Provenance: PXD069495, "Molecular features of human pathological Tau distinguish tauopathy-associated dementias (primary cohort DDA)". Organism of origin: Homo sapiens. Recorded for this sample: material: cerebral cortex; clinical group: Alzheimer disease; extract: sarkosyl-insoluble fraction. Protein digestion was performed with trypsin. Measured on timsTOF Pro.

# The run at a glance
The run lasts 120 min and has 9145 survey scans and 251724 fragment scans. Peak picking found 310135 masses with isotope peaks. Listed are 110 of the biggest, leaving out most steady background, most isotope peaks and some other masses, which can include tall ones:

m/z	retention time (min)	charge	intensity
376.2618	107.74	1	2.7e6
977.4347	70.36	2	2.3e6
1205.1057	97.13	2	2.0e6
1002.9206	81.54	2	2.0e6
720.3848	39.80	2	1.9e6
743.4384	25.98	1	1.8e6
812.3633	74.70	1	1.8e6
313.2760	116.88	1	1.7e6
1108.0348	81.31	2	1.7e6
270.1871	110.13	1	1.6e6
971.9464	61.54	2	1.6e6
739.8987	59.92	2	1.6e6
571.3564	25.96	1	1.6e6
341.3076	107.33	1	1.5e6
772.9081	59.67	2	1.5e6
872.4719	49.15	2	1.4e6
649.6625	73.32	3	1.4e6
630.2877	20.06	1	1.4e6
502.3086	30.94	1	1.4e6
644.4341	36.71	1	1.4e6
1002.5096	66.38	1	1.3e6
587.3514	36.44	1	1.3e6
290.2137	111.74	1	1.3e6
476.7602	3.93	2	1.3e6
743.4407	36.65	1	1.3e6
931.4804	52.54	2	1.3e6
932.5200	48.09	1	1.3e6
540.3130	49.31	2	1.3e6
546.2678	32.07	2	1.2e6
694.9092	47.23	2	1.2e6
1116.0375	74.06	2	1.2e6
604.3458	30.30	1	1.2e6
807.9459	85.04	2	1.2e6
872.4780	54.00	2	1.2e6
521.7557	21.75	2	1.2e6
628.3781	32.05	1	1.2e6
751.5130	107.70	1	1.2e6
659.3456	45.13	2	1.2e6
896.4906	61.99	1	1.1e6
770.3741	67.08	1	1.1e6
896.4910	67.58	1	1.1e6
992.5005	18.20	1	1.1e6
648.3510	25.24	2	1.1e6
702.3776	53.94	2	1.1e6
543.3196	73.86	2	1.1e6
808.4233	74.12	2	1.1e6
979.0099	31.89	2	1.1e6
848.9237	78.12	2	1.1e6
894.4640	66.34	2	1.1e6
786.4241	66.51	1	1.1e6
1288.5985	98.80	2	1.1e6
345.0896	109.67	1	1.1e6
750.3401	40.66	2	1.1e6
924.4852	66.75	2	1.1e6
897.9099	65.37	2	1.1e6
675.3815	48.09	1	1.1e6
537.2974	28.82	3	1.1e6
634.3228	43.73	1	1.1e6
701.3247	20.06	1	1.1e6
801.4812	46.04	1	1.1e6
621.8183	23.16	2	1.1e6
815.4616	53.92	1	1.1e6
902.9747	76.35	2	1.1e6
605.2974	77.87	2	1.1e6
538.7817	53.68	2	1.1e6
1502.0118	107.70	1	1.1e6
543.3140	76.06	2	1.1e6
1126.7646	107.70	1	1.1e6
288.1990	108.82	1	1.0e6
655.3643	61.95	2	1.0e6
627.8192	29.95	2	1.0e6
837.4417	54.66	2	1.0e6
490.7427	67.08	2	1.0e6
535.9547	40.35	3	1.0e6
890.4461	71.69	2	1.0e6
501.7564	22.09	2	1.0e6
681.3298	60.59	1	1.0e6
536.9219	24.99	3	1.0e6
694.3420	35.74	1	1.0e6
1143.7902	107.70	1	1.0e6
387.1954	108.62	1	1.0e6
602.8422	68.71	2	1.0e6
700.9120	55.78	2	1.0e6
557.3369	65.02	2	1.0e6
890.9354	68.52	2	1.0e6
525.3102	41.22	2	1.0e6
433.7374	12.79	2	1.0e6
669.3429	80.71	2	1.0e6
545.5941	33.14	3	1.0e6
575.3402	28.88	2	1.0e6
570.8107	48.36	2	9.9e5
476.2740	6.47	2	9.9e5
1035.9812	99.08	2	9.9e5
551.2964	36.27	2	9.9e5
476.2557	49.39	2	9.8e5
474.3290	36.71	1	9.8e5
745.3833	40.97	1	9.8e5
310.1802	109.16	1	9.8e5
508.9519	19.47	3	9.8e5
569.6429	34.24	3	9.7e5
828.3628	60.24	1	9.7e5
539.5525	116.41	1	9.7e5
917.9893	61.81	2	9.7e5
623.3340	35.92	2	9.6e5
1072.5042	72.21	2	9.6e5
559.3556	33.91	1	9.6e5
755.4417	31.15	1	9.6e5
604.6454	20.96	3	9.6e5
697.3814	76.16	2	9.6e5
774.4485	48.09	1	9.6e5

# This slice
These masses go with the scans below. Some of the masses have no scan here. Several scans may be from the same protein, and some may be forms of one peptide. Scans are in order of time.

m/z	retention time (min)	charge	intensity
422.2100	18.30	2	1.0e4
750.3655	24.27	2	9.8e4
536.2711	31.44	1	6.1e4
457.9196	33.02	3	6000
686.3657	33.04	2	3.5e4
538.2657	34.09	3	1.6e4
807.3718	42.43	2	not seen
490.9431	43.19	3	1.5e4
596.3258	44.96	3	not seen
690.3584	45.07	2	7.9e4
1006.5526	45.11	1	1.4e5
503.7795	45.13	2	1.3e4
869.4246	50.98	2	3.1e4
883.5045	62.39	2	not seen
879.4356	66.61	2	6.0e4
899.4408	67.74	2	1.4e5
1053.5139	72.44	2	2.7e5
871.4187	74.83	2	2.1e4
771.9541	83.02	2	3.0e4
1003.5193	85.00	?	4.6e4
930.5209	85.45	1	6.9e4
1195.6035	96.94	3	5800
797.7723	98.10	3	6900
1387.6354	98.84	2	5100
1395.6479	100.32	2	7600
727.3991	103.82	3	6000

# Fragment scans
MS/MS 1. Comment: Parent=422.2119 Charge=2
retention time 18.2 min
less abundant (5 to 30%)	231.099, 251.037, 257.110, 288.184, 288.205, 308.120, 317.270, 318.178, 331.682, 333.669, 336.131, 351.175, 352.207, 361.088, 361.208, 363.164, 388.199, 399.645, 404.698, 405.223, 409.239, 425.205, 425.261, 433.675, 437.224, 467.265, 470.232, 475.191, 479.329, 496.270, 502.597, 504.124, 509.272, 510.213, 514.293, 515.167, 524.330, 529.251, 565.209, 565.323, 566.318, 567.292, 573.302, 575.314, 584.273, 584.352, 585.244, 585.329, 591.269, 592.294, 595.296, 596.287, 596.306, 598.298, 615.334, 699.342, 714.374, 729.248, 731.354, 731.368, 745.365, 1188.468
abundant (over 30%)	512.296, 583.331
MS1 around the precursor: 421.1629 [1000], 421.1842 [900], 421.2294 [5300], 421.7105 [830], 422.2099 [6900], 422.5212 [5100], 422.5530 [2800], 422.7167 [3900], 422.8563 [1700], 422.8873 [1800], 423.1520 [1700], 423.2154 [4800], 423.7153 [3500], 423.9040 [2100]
What each peak is: [(288.21, "y2 +LR"), (425.26, "y3 +H"), (512.30, "y4 +S"), (583.33, "y5 +A"), (714.37, "y6 +M"), (565.32, "y5-H2O")]
Likeliest peptide: EMASHLR (high, 99%)

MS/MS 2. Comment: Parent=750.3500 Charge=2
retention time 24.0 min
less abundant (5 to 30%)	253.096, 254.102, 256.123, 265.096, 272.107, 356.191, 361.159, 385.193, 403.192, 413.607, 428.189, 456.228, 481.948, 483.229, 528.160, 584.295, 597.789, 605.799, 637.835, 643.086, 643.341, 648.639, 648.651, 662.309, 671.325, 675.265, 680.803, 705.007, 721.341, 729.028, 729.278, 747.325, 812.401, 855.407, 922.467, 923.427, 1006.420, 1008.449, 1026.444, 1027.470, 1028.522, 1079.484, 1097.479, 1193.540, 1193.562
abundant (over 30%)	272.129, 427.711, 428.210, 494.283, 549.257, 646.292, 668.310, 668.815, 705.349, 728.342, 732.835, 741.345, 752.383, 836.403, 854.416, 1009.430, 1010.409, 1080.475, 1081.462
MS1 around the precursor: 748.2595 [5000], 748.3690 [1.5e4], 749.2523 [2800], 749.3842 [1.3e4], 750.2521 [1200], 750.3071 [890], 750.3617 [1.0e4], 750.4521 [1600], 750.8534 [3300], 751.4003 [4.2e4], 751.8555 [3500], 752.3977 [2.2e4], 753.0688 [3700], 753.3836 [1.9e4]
What each peak is: [(494.28, "y3 +YRR"), (854.42, "y7"), (427.71, "y7(2+)"), (549.26, "y10(2+) +AGD"), (605.80, "y11(2+) +I"), (671.33, "y12(2+) +M"), (646.29, "b7"), (747.33, "b8 +T"), (1006.42, "b11 +SGD"), (836.40, "y7-H2O"), (1008.45, "y9-H2O"), (1009.43, "y9-NH3"), (1079.48, "y10-H2O"), (1080.48, "y10-NH3"), (1193.56, "y11-NH3"), (662.31, "y12-H2O(2+)"), (272.11, "b3-H2O"), (385.19, "b4-H2O"), (456.23, "b5-H2O"), (741.35, "p-H2O(2+)")]
Likeliest peptide: GTMIAGDTSGDYRR (high, 99%)

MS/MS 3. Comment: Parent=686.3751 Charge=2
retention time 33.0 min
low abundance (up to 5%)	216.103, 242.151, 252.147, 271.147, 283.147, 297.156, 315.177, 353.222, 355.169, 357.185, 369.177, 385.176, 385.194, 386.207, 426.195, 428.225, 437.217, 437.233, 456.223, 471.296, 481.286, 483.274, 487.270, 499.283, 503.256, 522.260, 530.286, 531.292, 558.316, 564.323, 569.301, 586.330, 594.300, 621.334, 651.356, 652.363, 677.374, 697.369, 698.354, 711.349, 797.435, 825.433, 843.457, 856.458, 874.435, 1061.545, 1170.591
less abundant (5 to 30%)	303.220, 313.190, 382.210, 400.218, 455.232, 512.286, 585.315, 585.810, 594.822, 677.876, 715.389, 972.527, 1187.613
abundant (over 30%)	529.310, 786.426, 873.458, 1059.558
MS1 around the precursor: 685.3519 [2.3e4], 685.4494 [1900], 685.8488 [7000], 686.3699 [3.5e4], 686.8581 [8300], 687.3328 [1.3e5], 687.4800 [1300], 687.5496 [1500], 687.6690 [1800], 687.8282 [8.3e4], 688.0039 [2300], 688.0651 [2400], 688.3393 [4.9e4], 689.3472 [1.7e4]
What each peak is: [(303.22, "y2 +KR"), (529.31, "y4 +PE"), (715.39, "y5 +W"), (786.43, "y6 +A"), (873.46, "y7 +S"), (437.23, "y7(2+)"), (972.53, "y8 +V"), (1059.56, "y9 +S"), (530.29, "y9(2+)"), (1187.61, "y10 +Q"), (313.19, "b3 +AIQ"), (400.22, "b4 +S"), (499.28, "b5 +V"), (586.33, "b6 +S"), (512.29, "y4-NH3"), (697.37, "y5-H2O"), (698.35, "y5-NH3"), (428.23, "y7-H2O(2+)"), (1170.59, "y10-NH3"), (585.32, "y10-H2O(2+)"), (585.81, "y10-NH3(2+)"), (382.21, "b4-H2O"), (481.29, "b5-H2O"), (569.30, "b6-NH3"), (825.43, "b8-H2O"), (471.30, "a5"), (677.37, "p-H2O(2+)"), (242.15, "int IQ")]
Likeliest peptide: AIQSVSAWPEKR (high, 99%)

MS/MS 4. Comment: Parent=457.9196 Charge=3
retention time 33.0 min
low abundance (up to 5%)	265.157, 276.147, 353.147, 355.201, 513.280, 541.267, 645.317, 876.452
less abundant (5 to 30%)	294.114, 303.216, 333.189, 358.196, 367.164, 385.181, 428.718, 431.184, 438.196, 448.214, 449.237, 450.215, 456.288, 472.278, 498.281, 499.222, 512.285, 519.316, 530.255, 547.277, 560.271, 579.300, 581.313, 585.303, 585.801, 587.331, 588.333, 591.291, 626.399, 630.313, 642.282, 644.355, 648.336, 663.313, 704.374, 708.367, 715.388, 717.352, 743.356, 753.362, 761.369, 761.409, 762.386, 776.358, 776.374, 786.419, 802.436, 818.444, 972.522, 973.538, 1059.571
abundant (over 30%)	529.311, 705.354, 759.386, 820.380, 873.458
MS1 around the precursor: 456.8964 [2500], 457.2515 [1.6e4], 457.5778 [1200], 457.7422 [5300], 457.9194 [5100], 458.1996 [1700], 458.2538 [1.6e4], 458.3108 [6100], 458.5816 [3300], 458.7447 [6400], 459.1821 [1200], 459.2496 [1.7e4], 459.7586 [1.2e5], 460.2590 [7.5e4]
The same neutral mass as scan 3, at another charge and at about the same time. Recurring here: that scan's y2, y4, y5, y6, y7, y8 and y9.
What each peak is: [(303.22, "y2 +KR"), (529.31, "y4 +PE"), (265.16, "y4(2+)"), (715.39, "y5 +W"), (358.20, "y5(2+)"), (786.42, "y6 +A"), (873.46, "y7 +S"), (972.52, "y8 +V"), (1059.57, "y9 +S"), (512.29, "y4-NH3"), (428.72, "y7-NH3(2+)"), (585.30, "y10-H2O(2+)"), (585.80, "y10-NH3(2+)")]
Likeliest peptide: AIQSVSAWPEKR (high, 99%)

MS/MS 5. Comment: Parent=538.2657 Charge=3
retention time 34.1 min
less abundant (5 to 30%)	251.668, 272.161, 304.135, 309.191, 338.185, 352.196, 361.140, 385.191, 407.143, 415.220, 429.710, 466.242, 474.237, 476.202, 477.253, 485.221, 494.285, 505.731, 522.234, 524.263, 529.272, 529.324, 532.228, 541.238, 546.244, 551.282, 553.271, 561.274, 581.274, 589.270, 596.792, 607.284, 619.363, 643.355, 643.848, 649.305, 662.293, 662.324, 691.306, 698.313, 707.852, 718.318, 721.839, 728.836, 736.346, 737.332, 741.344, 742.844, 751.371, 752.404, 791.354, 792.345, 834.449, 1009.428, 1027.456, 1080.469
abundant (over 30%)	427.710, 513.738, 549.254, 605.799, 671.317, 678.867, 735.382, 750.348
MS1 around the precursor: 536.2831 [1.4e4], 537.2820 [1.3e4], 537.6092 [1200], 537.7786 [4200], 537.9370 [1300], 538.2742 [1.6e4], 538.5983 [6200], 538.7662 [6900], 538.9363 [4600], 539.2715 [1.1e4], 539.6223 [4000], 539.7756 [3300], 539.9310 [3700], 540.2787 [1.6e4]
Compared with scan 2, this peptide measures about 113.09 Da heavier. Shared peaks include scan 2's y3, y7(2+), y10(2+), y11(2+) and y12(2+).
What each peak is: [(494.29, "y3 +YRR"), (427.71, "y7(2+)"), (485.22, "y8(2+) +D"), (513.74, "y9(2+) +G"), (549.25, "y10(2+) +A"), (605.80, "y11(2+) +I"), (671.32, "y12(2+) +M"), (721.84, "y13(2+) +T"), (750.35, "y14(2+) +G"), (272.16, "b3 +LGT"), (477.25, "y3-NH3"), (649.31, "y5-NH3"), (736.35, "y6-NH3"), (1009.43, "y9-NH3"), (1080.47, "y10-NH3"), (596.79, "y11-H2O(2+)"), (741.34, "y14-H2O(2+)"), (385.19, "b4-H2O")]
Likeliest peptide: LGTMIAGDTSGDYRR (high, 99%)

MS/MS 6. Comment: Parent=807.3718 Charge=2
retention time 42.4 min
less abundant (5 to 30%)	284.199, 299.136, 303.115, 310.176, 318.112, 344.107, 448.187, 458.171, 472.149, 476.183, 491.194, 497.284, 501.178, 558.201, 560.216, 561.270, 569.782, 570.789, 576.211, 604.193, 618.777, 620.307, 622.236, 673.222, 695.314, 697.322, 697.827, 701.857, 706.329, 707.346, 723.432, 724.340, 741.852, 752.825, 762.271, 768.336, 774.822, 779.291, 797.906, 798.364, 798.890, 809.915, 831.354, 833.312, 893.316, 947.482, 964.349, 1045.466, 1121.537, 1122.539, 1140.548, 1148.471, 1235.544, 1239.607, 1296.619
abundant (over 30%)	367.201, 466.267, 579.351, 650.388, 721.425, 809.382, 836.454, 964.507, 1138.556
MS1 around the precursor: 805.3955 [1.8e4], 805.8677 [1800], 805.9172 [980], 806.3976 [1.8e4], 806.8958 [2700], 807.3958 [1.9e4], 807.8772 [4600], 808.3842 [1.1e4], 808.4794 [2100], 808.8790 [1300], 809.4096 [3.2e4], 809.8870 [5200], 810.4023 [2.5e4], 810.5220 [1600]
What each peak is: [(310.18, "y2 +YK"), (367.20, "y3 +G"), (466.27, "y4 +V"), (579.35, "y5 +I"), (650.39, "y6 +A"), (721.43, "y7 +A"), (836.45, "y8 +D"), (964.51, "y9 +Q"), (1138.56, "y10 +C(+71.04)"), (569.78, "y10(2+)"), (1239.61, "y11 +T"), (620.31, "y11(2+)"), (1296.62, "y12 +G"), (706.33, "y13(2+) +D"), (741.85, "y14(2+) +A"), (318.11, "b3 +MAD"), (476.18, "b5 +GT"), (893.32, "b8 +C(+71.04)QD"), (964.35, "b9 +A"), (1148.47, "b11 +AI"), (947.48, "y9-NH3"), (1121.54, "y10-NH3"), (561.27, "y10-NH3(2+)"), (697.32, "y13-H2O(2+)"), (458.17, "b5-H2O"), (448.19, "a5"), (798.36, "p-H2O(2+)"), (284.20, "int AIV"), (303.12, "int C(+71.04)Q"), (1122.54, "y10-NH3 M+1")]
Likeliest peptide: MADGTC(+71.04)QDAAIVGYK (high, 99%)

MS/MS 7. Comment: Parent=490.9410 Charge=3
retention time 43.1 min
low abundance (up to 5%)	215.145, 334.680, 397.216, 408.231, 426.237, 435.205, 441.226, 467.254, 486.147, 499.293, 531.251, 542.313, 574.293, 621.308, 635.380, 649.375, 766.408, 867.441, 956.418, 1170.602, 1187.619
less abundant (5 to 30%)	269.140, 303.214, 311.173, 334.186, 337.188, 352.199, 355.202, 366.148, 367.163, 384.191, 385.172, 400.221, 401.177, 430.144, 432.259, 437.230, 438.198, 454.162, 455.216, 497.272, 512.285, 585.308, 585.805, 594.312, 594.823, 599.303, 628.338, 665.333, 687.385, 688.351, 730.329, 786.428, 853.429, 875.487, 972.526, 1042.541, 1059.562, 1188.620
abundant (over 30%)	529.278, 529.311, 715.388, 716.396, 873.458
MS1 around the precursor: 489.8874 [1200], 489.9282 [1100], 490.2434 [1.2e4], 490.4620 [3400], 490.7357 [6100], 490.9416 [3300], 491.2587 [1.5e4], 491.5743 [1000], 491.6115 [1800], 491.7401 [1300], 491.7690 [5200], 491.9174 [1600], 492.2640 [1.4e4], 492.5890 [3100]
Against scan 4, the neutral mass is about 99.06 Da heavier. Recurring here: scan 4's y2, y4, y5, y6, y7, y8 and y9.
What each peak is: [(303.21, "y2 +KR"), (432.26, "y3 +E"), (529.31, "y4 +P"), (715.39, "y5 +W"), (786.43, "y6 +A"), (873.46, "y7 +S"), (437.23, "y7(2+)"), (972.53, "y8 +V"), (1059.56, "y9 +S"), (1187.62, "y10 +Q"), (594.31, "y10(2+)"), (499.29, "b5"), (512.29, "y4-NH3"), (1042.54, "y9-NH3"), (1170.60, "y10-NH3"), (585.31, "y10-H2O(2+)"), (585.81, "y10-NH3(2+)"), (400.22, "int AIQS"), (1188.62, "y10 M+1")]
Likeliest peptide: VAIQSVSAWPEKR (high, 99%)

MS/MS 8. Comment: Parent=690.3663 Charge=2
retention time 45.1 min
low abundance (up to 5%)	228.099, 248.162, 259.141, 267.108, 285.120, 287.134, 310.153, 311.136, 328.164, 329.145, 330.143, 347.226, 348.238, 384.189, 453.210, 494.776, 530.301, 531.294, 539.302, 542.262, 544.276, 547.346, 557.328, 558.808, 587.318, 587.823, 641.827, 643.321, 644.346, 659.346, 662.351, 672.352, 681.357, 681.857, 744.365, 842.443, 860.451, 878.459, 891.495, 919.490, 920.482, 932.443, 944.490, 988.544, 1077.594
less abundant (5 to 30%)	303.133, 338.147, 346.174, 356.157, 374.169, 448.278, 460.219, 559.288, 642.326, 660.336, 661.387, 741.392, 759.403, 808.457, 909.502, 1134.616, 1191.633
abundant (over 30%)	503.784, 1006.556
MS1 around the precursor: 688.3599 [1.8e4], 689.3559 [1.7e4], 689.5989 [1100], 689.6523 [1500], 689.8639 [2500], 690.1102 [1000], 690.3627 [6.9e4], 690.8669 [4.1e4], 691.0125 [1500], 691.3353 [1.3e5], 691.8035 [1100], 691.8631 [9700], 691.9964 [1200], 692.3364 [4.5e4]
What each peak is: [(248.16, "y2 +TK"), (347.23, "y3 +V"), (448.28, "y4 +T"), (547.35, "y5 +V"), (661.39, "y6 +N"), (808.46, "y7 +F"), (909.50, "y8 +T"), (1006.56, "y9 +P"), (503.78, "y9(2+)"), (1077.59, "y10 +A"), (539.30, "y10(2+)"), (1134.62, "y11 +G"), (1191.63, "y12 +G"), (303.13, "b4"), (374.17, "b5 +A"), (932.44, "b10"), (891.50, "y8-H2O"), (988.54, "y9-H2O"), (494.78, "y9-H2O(2+)"), (530.30, "y10-H2O(2+)"), (558.81, "y11-H2O(2+)"), (559.29, "y11-NH3(2+)"), (587.32, "y12-H2O(2+)"), (228.10, "b3-H2O"), (285.12, "b4-H2O"), (356.16, "b5-H2O"), (453.21, "b6-H2O"), (346.17, "a5"), (681.36, "p-H2O(2+)"), (681.86, "p-NH3(2+)"), (287.13, "int TGGA"), (460.22, "int PTFN"), (660.34, "int PTFNVT"), (587.82, "y12-H2O(2+) M+1")]
Likeliest peptide: STGGAPTFNVTVTK (high, 99%)

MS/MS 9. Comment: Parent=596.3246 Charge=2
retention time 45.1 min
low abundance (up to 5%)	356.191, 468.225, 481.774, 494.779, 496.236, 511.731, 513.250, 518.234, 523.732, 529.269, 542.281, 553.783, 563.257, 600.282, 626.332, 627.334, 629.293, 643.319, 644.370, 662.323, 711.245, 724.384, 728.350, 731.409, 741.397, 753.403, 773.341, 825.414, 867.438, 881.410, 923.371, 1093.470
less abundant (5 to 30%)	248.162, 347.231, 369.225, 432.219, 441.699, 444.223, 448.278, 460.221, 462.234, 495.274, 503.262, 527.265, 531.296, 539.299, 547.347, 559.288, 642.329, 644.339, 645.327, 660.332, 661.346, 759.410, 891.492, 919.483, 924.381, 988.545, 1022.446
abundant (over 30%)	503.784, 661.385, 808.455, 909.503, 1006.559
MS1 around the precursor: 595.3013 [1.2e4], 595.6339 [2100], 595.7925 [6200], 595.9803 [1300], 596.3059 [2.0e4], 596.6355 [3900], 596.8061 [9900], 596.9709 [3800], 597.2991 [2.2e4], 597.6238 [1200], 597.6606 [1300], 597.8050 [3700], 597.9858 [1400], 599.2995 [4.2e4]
Compared with scan 8, the neutral mass is about 188.08 Da lighter. The peaks in common include scan 8's y4, y5, y6, y7, y8, y9, y9(2+) and y10(2+).
What each peak is: [(248.16, "y2 +TK"), (347.23, "y3 +V"), (448.28, "y4 +T"), (547.35, "y5 +V"), (661.39, "y6 +N"), (808.46, "y7 +F"), (909.50, "y8 +T"), (1006.56, "y9 +P"), (503.78, "y9(2+)"), (539.30, "y10(2+) +A"), (644.37, "y6-NH3"), (891.49, "y8-H2O"), (988.55, "y9-H2O"), (494.78, "y9-H2O(2+)"), (495.27, "y9-NH3(2+)"), (559.29, "y11-NH3(2+)"), (513.25, "b6-H2O"), (460.22, "int PTFN"), (462.23, "int TFNV"), (660.33, "int PTFNVT")]
Likeliest peptide: GGAPTFNVTVTK (high, 99%)

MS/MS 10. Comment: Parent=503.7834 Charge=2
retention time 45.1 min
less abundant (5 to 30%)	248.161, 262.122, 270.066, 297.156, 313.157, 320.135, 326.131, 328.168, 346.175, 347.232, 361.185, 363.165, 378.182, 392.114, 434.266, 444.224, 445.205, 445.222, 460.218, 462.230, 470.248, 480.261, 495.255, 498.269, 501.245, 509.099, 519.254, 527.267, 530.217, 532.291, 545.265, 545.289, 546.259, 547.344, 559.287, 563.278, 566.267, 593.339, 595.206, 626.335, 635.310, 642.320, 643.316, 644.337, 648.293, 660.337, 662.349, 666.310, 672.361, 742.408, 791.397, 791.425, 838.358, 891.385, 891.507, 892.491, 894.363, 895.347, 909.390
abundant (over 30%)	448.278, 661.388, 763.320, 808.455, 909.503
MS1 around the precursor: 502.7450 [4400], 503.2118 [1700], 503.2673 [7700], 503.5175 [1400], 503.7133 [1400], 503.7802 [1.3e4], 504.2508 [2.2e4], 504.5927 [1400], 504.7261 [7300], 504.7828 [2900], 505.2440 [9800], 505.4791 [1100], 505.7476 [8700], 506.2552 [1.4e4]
Compared with scan 9, the neutral mass is about 185.08 Da lighter. Shared peaks include that scan's y2, y3, y4, y5, y6, y7 and y8.
What each peak is: [(248.16, "y2 +TK"), (347.23, "y3 +V"), (448.28, "y4 +T"), (547.34, "y5 +V"), (661.39, "y6 +N"), (808.46, "y7 +F"), (909.50, "y8 +T"), (346.18, "b3 +PTF"), (460.22, "b4 +N"), (559.29, "b5 +V"), (660.34, "b6 +T"), (791.43, "y7-NH3"), (328.17, "b3-H2O"), (642.32, "b6-H2O"), (643.32, "b6-NH3"), (361.19, "int FNV"), (363.17, "int TFN")]
Likeliest peptide: PTFNVTVTK (high, 99%)

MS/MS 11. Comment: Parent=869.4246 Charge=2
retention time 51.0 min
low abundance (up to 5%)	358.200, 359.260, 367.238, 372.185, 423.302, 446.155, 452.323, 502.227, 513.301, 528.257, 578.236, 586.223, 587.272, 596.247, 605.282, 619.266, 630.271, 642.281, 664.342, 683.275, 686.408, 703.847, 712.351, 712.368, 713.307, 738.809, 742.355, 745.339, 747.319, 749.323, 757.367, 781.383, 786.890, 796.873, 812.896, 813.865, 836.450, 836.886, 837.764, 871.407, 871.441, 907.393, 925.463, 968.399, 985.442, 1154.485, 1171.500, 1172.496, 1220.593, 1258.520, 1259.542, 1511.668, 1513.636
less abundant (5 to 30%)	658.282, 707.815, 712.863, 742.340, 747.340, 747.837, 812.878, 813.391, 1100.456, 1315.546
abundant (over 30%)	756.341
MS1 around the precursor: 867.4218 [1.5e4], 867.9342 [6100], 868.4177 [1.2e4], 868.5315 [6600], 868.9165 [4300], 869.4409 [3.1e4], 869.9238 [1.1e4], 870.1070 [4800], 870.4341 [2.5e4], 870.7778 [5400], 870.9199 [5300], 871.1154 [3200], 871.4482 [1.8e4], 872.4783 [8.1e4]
What each peak is: [(605.28, "y5"), (742.36, "y6 +H"), (813.39, "y7 +A"), (985.44, "y9 +DG"), (1100.46, "y10 +D"), (1171.50, "y11 +A"), (1258.52, "y12 +S"), (1315.55, "y13 +G"), (658.28, "y13(2+)"), (707.82, "y14(2+) +V"), (1511.67, "y15 +P"), (756.34, "y15(2+)"), (812.88, "y16(2+) +L"), (423.30, "b4"), (925.46, "b10"), (1220.59, "b13 +AHS"), (372.19, "y3-H2O"), (587.27, "y5-H2O"), (968.40, "y9-NH3"), (1154.49, "y11-NH3"), (747.34, "y15-H2O(2+)"), (747.84, "y15-NH3(2+)"), (1172.50, "y11 M+1")]
Likeliest peptide: LLPVGSADDGAHSQNEK (high, 99%)

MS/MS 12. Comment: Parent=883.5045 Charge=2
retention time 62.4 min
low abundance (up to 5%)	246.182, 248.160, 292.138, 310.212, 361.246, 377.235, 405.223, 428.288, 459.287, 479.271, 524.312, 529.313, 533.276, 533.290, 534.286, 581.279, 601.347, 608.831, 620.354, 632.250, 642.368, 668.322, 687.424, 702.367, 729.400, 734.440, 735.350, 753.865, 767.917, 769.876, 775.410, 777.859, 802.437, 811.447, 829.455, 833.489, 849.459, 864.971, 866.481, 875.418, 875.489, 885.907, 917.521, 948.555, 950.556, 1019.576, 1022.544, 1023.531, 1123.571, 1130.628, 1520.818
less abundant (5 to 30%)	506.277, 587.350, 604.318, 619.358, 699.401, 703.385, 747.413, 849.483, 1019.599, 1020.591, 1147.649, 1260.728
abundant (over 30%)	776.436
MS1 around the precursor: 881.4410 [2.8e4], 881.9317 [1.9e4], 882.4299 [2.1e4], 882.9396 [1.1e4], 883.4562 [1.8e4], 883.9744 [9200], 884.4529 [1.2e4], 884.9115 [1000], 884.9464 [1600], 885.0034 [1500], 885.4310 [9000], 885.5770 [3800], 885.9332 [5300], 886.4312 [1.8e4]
What each peak is: nothing assigned
Likeliest peptide: unidentified

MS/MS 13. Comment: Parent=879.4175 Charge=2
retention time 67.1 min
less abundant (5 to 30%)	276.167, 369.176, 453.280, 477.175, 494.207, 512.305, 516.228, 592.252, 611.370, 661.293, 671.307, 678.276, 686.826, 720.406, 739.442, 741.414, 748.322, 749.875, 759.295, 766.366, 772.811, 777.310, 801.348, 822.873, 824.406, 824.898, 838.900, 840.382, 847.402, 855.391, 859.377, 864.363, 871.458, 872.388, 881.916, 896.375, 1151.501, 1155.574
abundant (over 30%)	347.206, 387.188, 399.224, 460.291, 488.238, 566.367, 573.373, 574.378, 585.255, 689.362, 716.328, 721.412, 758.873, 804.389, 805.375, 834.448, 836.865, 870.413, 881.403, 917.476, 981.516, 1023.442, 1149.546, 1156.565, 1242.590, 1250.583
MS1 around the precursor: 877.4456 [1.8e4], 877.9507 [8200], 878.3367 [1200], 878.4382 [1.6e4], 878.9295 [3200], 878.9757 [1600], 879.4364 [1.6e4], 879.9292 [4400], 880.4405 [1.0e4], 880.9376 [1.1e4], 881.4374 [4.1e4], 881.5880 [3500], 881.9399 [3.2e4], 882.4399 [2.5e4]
What each peak is: [(276.17, "y2 +TR"), (347.21, "y3 +A"), (460.29, "y4 +L"), (573.37, "y5 +I"), (720.41, "y6 +M(+15.99)"), (834.45, "y7 +N"), (981.52, "y8 +F"), (1155.57, "y9 +C(+71.04)"), (1242.59, "y10 +S"), (822.87, "y14(2+)"), (387.19, "b4"), (516.23, "b5 +E"), (777.31, "b7 +SC(+71.04)"), (369.18, "b4-H2O"), (585.26, "b6-H2O"), (759.30, "b7-H2O"), (488.24, "a5"), (870.41, "p-H2O(2+)")]
Likeliest peptide: LGTDESC(+71.04)FNM(+15.99)ILATR (high, 99%)

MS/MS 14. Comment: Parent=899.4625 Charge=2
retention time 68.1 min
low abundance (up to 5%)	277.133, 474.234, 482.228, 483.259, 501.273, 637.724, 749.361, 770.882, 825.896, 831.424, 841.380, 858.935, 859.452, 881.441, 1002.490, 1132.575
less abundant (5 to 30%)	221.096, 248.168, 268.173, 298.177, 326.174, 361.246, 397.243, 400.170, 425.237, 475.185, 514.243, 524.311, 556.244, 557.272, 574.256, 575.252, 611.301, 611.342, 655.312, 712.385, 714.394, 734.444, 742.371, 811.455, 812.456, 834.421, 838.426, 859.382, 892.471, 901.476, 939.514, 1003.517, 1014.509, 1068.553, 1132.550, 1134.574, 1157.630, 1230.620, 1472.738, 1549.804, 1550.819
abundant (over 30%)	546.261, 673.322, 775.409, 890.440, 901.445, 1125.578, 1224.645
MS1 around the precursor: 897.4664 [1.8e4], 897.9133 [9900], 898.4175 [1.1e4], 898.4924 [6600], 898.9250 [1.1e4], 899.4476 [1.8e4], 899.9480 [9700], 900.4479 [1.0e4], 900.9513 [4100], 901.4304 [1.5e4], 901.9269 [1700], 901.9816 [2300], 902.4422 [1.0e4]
What each peak is: [(361.25, "y3 +LTK"), (524.31, "y4 +Y"), (611.34, "y5 +S"), (712.39, "y6 +T"), (811.46, "y7 +V"), (939.51, "y8 +Q"), (1068.55, "y9 +E"), (1125.58, "y10 +G"), (1224.65, "y11 +V"), (1549.80, "y14 +PEV"), (775.41, "y14(2+)"), (475.19, "b4"), (574.26, "b5 +V"), (673.32, "b6 +V"), (859.38, "b8 +GE"), (556.24, "b5-H2O"), (655.31, "b6-H2O"), (841.38, "b8-H2O"), (221.10, "a2"), (546.26, "a5"), (890.44, "p-H2O(2+)"), (425.24, "int PEVV"), (611.30, "int PEVVGE"), (812.46, "y7 M+1"), (1550.82, "y14 M+1")]
Likeliest peptide: M(+15.99)TPEVVGEQVTSYLTK (high, 99%)

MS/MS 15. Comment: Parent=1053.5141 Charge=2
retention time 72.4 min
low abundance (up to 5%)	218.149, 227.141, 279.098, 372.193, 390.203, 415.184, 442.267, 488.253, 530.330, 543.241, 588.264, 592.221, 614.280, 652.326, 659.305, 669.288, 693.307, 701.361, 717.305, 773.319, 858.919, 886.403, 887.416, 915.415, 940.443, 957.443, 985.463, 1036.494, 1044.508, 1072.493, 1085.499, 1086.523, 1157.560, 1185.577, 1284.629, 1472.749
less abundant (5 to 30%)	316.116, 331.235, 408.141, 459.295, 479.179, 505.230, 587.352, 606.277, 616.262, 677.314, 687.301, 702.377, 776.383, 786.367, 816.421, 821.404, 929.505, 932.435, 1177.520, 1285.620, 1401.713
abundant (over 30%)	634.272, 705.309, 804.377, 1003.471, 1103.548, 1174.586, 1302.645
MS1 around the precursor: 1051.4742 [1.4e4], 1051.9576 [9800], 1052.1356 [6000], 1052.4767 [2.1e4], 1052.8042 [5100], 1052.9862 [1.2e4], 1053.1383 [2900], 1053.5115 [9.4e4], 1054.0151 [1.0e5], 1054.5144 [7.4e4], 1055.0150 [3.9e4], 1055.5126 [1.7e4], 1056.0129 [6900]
What each peak is: nothing assigned
Likeliest peptide: unknown

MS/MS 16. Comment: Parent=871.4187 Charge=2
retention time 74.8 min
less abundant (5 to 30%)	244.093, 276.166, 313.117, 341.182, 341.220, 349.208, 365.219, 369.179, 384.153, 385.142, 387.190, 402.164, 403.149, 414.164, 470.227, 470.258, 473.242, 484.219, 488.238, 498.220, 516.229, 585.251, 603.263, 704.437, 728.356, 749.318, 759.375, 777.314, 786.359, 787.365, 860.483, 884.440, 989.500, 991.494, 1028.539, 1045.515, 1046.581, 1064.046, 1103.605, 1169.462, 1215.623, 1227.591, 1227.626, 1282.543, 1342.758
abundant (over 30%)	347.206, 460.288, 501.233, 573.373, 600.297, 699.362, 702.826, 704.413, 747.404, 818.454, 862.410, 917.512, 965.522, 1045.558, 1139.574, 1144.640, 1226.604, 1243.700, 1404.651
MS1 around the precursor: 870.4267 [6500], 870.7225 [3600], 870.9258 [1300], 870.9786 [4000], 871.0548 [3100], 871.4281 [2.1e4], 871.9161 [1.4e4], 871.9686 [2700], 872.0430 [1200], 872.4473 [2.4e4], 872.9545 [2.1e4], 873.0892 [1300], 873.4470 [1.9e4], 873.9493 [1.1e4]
Compared with scan 13, this peptide measures about 16.00 Da lighter. Shared peaks include that scan's b4, b5, b7, y2, y3, y4 and y5. Shifted by that mass: that scan's y6 to 704.41, y7 to 818.45, y8 to 965.52, y9 to 1139.57, y10 to 1226.60.
What each peak is: [(276.17, "y2 +TR"), (347.21, "y3 +A"), (460.29, "y4 +L"), (573.37, "y5 +I"), (704.41, "y6 +M"), (818.45, "y7 +N"), (965.52, "y8 +F"), (1139.57, "y9 +C(+71.04)"), (1226.60, "y10 +S"), (786.36, "y13(2+) +TDE"), (387.19, "b4"), (516.23, "b5 +E"), (603.26, "b6 +S"), (777.31, "b7 +C(+71.04)"), (1169.46, "b10 +FNM"), (1282.54, "b11 +I"), (369.18, "b4-H2O"), (498.22, "b5-H2O"), (585.25, "b6-H2O"), (488.24, "a5"), (749.32, "a7"), (862.41, "p-H2O(2+)"), (403.15, "int GTDE")]
Likeliest peptide: LGTDESC(+71.04)FNMILATR (high, 99%)

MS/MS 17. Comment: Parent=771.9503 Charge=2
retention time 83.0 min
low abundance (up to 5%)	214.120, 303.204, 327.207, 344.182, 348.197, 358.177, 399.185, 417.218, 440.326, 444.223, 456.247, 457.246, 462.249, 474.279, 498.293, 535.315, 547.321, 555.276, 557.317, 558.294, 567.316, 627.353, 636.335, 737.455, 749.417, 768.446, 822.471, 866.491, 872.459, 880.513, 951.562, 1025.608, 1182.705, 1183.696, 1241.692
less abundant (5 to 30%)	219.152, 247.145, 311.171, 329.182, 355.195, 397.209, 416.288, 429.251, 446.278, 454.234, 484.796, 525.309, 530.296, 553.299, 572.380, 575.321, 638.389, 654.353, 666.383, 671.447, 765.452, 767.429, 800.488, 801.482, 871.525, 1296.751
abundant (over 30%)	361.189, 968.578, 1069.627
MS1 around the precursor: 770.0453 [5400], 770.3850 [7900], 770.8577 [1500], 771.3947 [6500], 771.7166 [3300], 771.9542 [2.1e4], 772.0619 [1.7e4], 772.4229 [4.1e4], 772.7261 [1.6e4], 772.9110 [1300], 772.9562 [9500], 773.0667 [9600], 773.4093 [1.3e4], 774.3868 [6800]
What each peak is: [(303.20, "y3 +VGK"), (416.29, "y4 +L"), (572.38, "y6 +GV"), (671.45, "y7 +V"), (800.49, "y8 +E"), (871.53, "y9 +A"), (968.58, "y10 +P"), (484.80, "y10(2+)"), (1069.63, "y11 +T"), (535.32, "y11(2+)"), (1182.71, "y12 +I"), (1296.75, "y13 +N"), (247.15, "b2 +FV"), (361.19, "b3 +N"), (474.28, "b4 +I"), (575.32, "b5 +T"), (872.46, "b8 +PAE"), (951.56, "y10-NH3"), (457.25, "b4-NH3"), (557.32, "b5-H2O"), (558.29, "b5-NH3"), (654.35, "b6-H2O"), (219.15, "a2"), (446.28, "a4"), (214.12, "int VN"), (311.17, "int NIT-H2O"), (327.21, "int VNI"), (329.18, "int NIT"), (397.21, "int PAEV"), (454.23, "int PAEVG"), (553.30, "int PAEVGV")]
Likeliest peptide: FVNITPAEVGVLVGK (high, 99%)

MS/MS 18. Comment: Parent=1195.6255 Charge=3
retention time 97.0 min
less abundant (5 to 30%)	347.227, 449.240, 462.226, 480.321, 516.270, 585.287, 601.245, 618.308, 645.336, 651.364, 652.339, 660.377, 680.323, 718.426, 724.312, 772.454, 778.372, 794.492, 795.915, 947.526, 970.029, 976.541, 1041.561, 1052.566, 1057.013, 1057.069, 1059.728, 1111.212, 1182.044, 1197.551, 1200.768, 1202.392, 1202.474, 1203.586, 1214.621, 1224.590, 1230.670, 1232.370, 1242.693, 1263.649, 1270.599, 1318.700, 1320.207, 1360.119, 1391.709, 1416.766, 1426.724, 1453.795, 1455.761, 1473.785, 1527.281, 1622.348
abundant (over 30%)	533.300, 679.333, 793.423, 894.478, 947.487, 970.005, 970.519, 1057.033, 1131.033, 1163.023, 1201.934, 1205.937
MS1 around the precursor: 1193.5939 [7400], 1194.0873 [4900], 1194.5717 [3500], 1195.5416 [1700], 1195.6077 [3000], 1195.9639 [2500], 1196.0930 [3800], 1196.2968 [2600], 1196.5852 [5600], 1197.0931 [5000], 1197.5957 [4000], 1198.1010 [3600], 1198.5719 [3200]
What each peak is: [(347.23, "y3 +VTK"), (533.30, "y5 +GE"), (970.01, "y19(2+)"), (1057.03, "y20(2+) +C(+71.04)"), (1263.65, "y24(2+)"), (1320.21, "y25(2+) +I"), (1453.80, "y28(2+) +PGI"), (516.27, "b5"), (679.33, "b6 +Y"), (1041.56, "b10-H2O"), (1455.76, "b14-NH3"), (449.24, "int LATY"), (480.32, "int PGIIV")]
Likeliest peptide: TELATYPGIIVSNIC(+71.04)PGPVQSNIVENSLAGEVTK (low, 60%)

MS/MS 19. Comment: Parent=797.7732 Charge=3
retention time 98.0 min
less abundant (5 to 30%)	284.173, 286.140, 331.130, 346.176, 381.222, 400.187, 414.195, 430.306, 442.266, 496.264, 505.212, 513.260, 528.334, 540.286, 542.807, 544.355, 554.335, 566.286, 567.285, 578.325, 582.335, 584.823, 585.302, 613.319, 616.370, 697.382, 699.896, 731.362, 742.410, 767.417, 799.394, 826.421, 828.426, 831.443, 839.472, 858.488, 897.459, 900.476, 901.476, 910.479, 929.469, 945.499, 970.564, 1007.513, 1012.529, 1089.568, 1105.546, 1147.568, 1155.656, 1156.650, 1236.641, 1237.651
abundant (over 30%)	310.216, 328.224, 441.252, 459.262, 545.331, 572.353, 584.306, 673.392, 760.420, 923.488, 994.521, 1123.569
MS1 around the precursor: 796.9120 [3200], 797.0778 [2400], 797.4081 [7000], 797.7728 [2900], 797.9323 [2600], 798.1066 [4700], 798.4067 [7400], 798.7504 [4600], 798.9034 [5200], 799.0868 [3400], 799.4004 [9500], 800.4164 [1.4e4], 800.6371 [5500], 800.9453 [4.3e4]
What each peak is: [(430.31, "y4"), (545.33, "y5 +N(+0.98)"), (616.37, "y6 +A"), (673.39, "y7 +G"), (760.42, "y8 +S"), (923.49, "y9 +Y"), (994.52, "y10 +A"), (1123.57, "y11 +E"), (1236.64, "y12 +I"), (910.48, "y18(2+)"), (328.22, "b3 +IIT"), (459.26, "b4 +M"), (572.35, "b5 +L"), (970.56, "b9"), (1155.66, "b11 +NA"), (742.41, "y8-H2O"), (1105.55, "y11-H2O"), (901.48, "y18-H2O(2+)"), (310.22, "b3-H2O"), (441.25, "b4-H2O"), (554.34, "b5-H2O"), (839.47, "b8-H2O"), (544.36, "a5"), (286.14, "int PTS"), (584.31, "int PTSINA")]
Likeliest peptide: IITMLPTSINAIEAYSGAN(+0.98)GILK (high, 98%)

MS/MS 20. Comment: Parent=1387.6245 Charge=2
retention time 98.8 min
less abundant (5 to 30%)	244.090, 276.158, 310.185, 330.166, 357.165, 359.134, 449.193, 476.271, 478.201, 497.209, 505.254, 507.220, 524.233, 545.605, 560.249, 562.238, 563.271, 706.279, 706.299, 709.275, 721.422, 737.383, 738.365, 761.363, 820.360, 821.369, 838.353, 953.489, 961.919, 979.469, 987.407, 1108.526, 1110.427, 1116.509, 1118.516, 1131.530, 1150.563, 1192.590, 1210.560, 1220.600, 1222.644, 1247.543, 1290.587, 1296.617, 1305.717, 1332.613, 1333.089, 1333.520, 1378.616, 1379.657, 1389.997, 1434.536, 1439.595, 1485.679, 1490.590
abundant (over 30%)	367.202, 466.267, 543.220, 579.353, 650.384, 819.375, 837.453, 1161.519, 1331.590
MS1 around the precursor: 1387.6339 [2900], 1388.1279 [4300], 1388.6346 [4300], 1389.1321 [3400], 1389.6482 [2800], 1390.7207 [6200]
What each peak is: [(367.20, "y3 +GYK"), (466.27, "y4 +V"), (579.35, "y5 +I"), (650.38, "y6 +A"), (721.42, "y7 +A"), (1296.62, "y12"), (1116.51, "y20(2+)"), (706.30, "b6"), (819.38, "b7 +I"), (1161.52, "b10 +DNL"), (1378.62, "p-H2O(2+)"), (244.09, "int ADG")]
Likeliest peptide: (+43.01)-AGWNAYIDNLMADGTC(+71.04)QDAAIVGYK (low, 40%)

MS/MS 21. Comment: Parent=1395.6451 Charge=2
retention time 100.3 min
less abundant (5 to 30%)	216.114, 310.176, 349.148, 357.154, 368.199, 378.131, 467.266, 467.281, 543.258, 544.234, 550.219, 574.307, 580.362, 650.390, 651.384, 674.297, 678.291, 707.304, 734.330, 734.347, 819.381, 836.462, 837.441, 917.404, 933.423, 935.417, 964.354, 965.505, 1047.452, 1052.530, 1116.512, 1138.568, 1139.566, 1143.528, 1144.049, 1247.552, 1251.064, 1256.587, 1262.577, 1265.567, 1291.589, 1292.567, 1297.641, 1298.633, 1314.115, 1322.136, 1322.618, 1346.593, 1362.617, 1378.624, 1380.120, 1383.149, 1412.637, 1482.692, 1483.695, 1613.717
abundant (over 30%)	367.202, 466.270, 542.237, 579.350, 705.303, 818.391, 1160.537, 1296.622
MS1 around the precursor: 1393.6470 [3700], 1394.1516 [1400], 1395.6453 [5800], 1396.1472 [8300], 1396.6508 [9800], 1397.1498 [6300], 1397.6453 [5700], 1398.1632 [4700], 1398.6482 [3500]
What each peak is: nothing assigned
Likeliest peptide: none found

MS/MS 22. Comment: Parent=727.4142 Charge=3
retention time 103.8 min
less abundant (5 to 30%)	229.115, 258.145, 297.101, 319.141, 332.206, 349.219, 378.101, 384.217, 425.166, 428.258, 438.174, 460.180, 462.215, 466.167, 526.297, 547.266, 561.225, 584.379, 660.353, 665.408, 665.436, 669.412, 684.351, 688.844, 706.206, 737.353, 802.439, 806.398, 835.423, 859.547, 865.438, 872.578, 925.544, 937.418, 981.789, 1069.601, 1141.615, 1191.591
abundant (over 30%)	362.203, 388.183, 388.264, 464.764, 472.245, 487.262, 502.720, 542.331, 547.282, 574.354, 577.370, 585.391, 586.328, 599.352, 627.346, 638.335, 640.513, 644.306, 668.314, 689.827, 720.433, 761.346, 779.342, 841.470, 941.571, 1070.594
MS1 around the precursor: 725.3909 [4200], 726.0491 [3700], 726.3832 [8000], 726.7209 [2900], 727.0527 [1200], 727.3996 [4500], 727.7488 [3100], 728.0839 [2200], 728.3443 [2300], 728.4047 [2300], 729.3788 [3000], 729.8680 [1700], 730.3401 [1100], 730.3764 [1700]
What each peak is: [(599.35, "y5"), (841.47, "y7 +EI"), (1069.60, "y9 +EV"), (627.35, "y11(2+) +LA"), (258.15, "y2-NH3"), (526.30, "y9-H2O(2+)")]
Likeliest peptide: DVIEPLFLLAEVEIPNIQK (low, 60%)

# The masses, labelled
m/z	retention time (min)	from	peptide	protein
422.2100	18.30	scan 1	EMASHLR	PFN1
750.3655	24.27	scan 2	GTMIAGDTSGDYRR	ANXA7
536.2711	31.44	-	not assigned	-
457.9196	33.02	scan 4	AIQSVSAWPEKR	CNDP2
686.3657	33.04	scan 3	AIQSVSAWPEKR	CNDP2
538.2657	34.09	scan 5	LGTMIAGDTSGDYRR	ANXA7
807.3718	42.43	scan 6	MADGTC(+71.04)QDAAIVGYK	PFN1
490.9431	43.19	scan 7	VAIQSVSAWPEKR	CNDP2
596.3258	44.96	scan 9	GGAPTFNVTVTK	PFN1
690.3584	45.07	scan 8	STGGAPTFNVTVTK	PFN1
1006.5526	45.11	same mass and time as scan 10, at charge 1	PTFNVTVTK	PFN1
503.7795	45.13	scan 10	PTFNVTVTK	PFN1
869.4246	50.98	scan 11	LLPVGSADDGAHSQNEK	CNDP2
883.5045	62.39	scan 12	not assigned	-
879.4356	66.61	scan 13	LGTDESC(+71.04)FNM(+15.99)ILATR	ANXA7
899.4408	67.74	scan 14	M(+15.99)TPEVVGEQVTSYLTK	CNDP2
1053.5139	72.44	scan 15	not assigned	-
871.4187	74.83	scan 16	LGTDESC(+71.04)FNMILATR	ANXA7
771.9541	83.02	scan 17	FVNITPAEVGVLVGK	PFN1
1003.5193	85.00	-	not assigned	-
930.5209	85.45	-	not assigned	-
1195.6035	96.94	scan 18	TELATYPGIIVSNIC(+71.04)PGPVQSNIVENSLAGEVTK (uncertain)	DHRS7, if the peptide is right
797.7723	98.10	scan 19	IITMLPTSINAIEAYSGAN(+0.98)GILK	HIBADH
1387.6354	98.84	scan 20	(+43.01)-AGWNAYIDNLMADGTC(+71.04)QDAAIVGYK (only a guess)	PFN1, if the peptide is right
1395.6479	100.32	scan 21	not assigned	-
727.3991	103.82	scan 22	DVIEPLFLLAEVEIPNIQK (uncertain)	ARHGAP44, if the peptide is right

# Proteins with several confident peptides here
- Scans 1, 6, 8, 9, 10 and 17: 6 peptides of Profilin-1 (PFN1, P07737). These scans cover residues 12-26, 40-54, 92-105 and 130-136 of its 140 residues. Scan 20 may belong here too.
- Scans 2, 5, 13 and 16: 3 peptides of Annexin A7 (ANXA7, P20073). These scans cover residues 357-371 and 466-480 of its 488 residues.
- Scans 3, 4, 7, 11 and 14: 4 peptides of Cytosolic non-specific dipeptidase (CNDP2, Q96KP4). These scans cover residues 26-38, 348-363 and 434-450 of its 475 residues.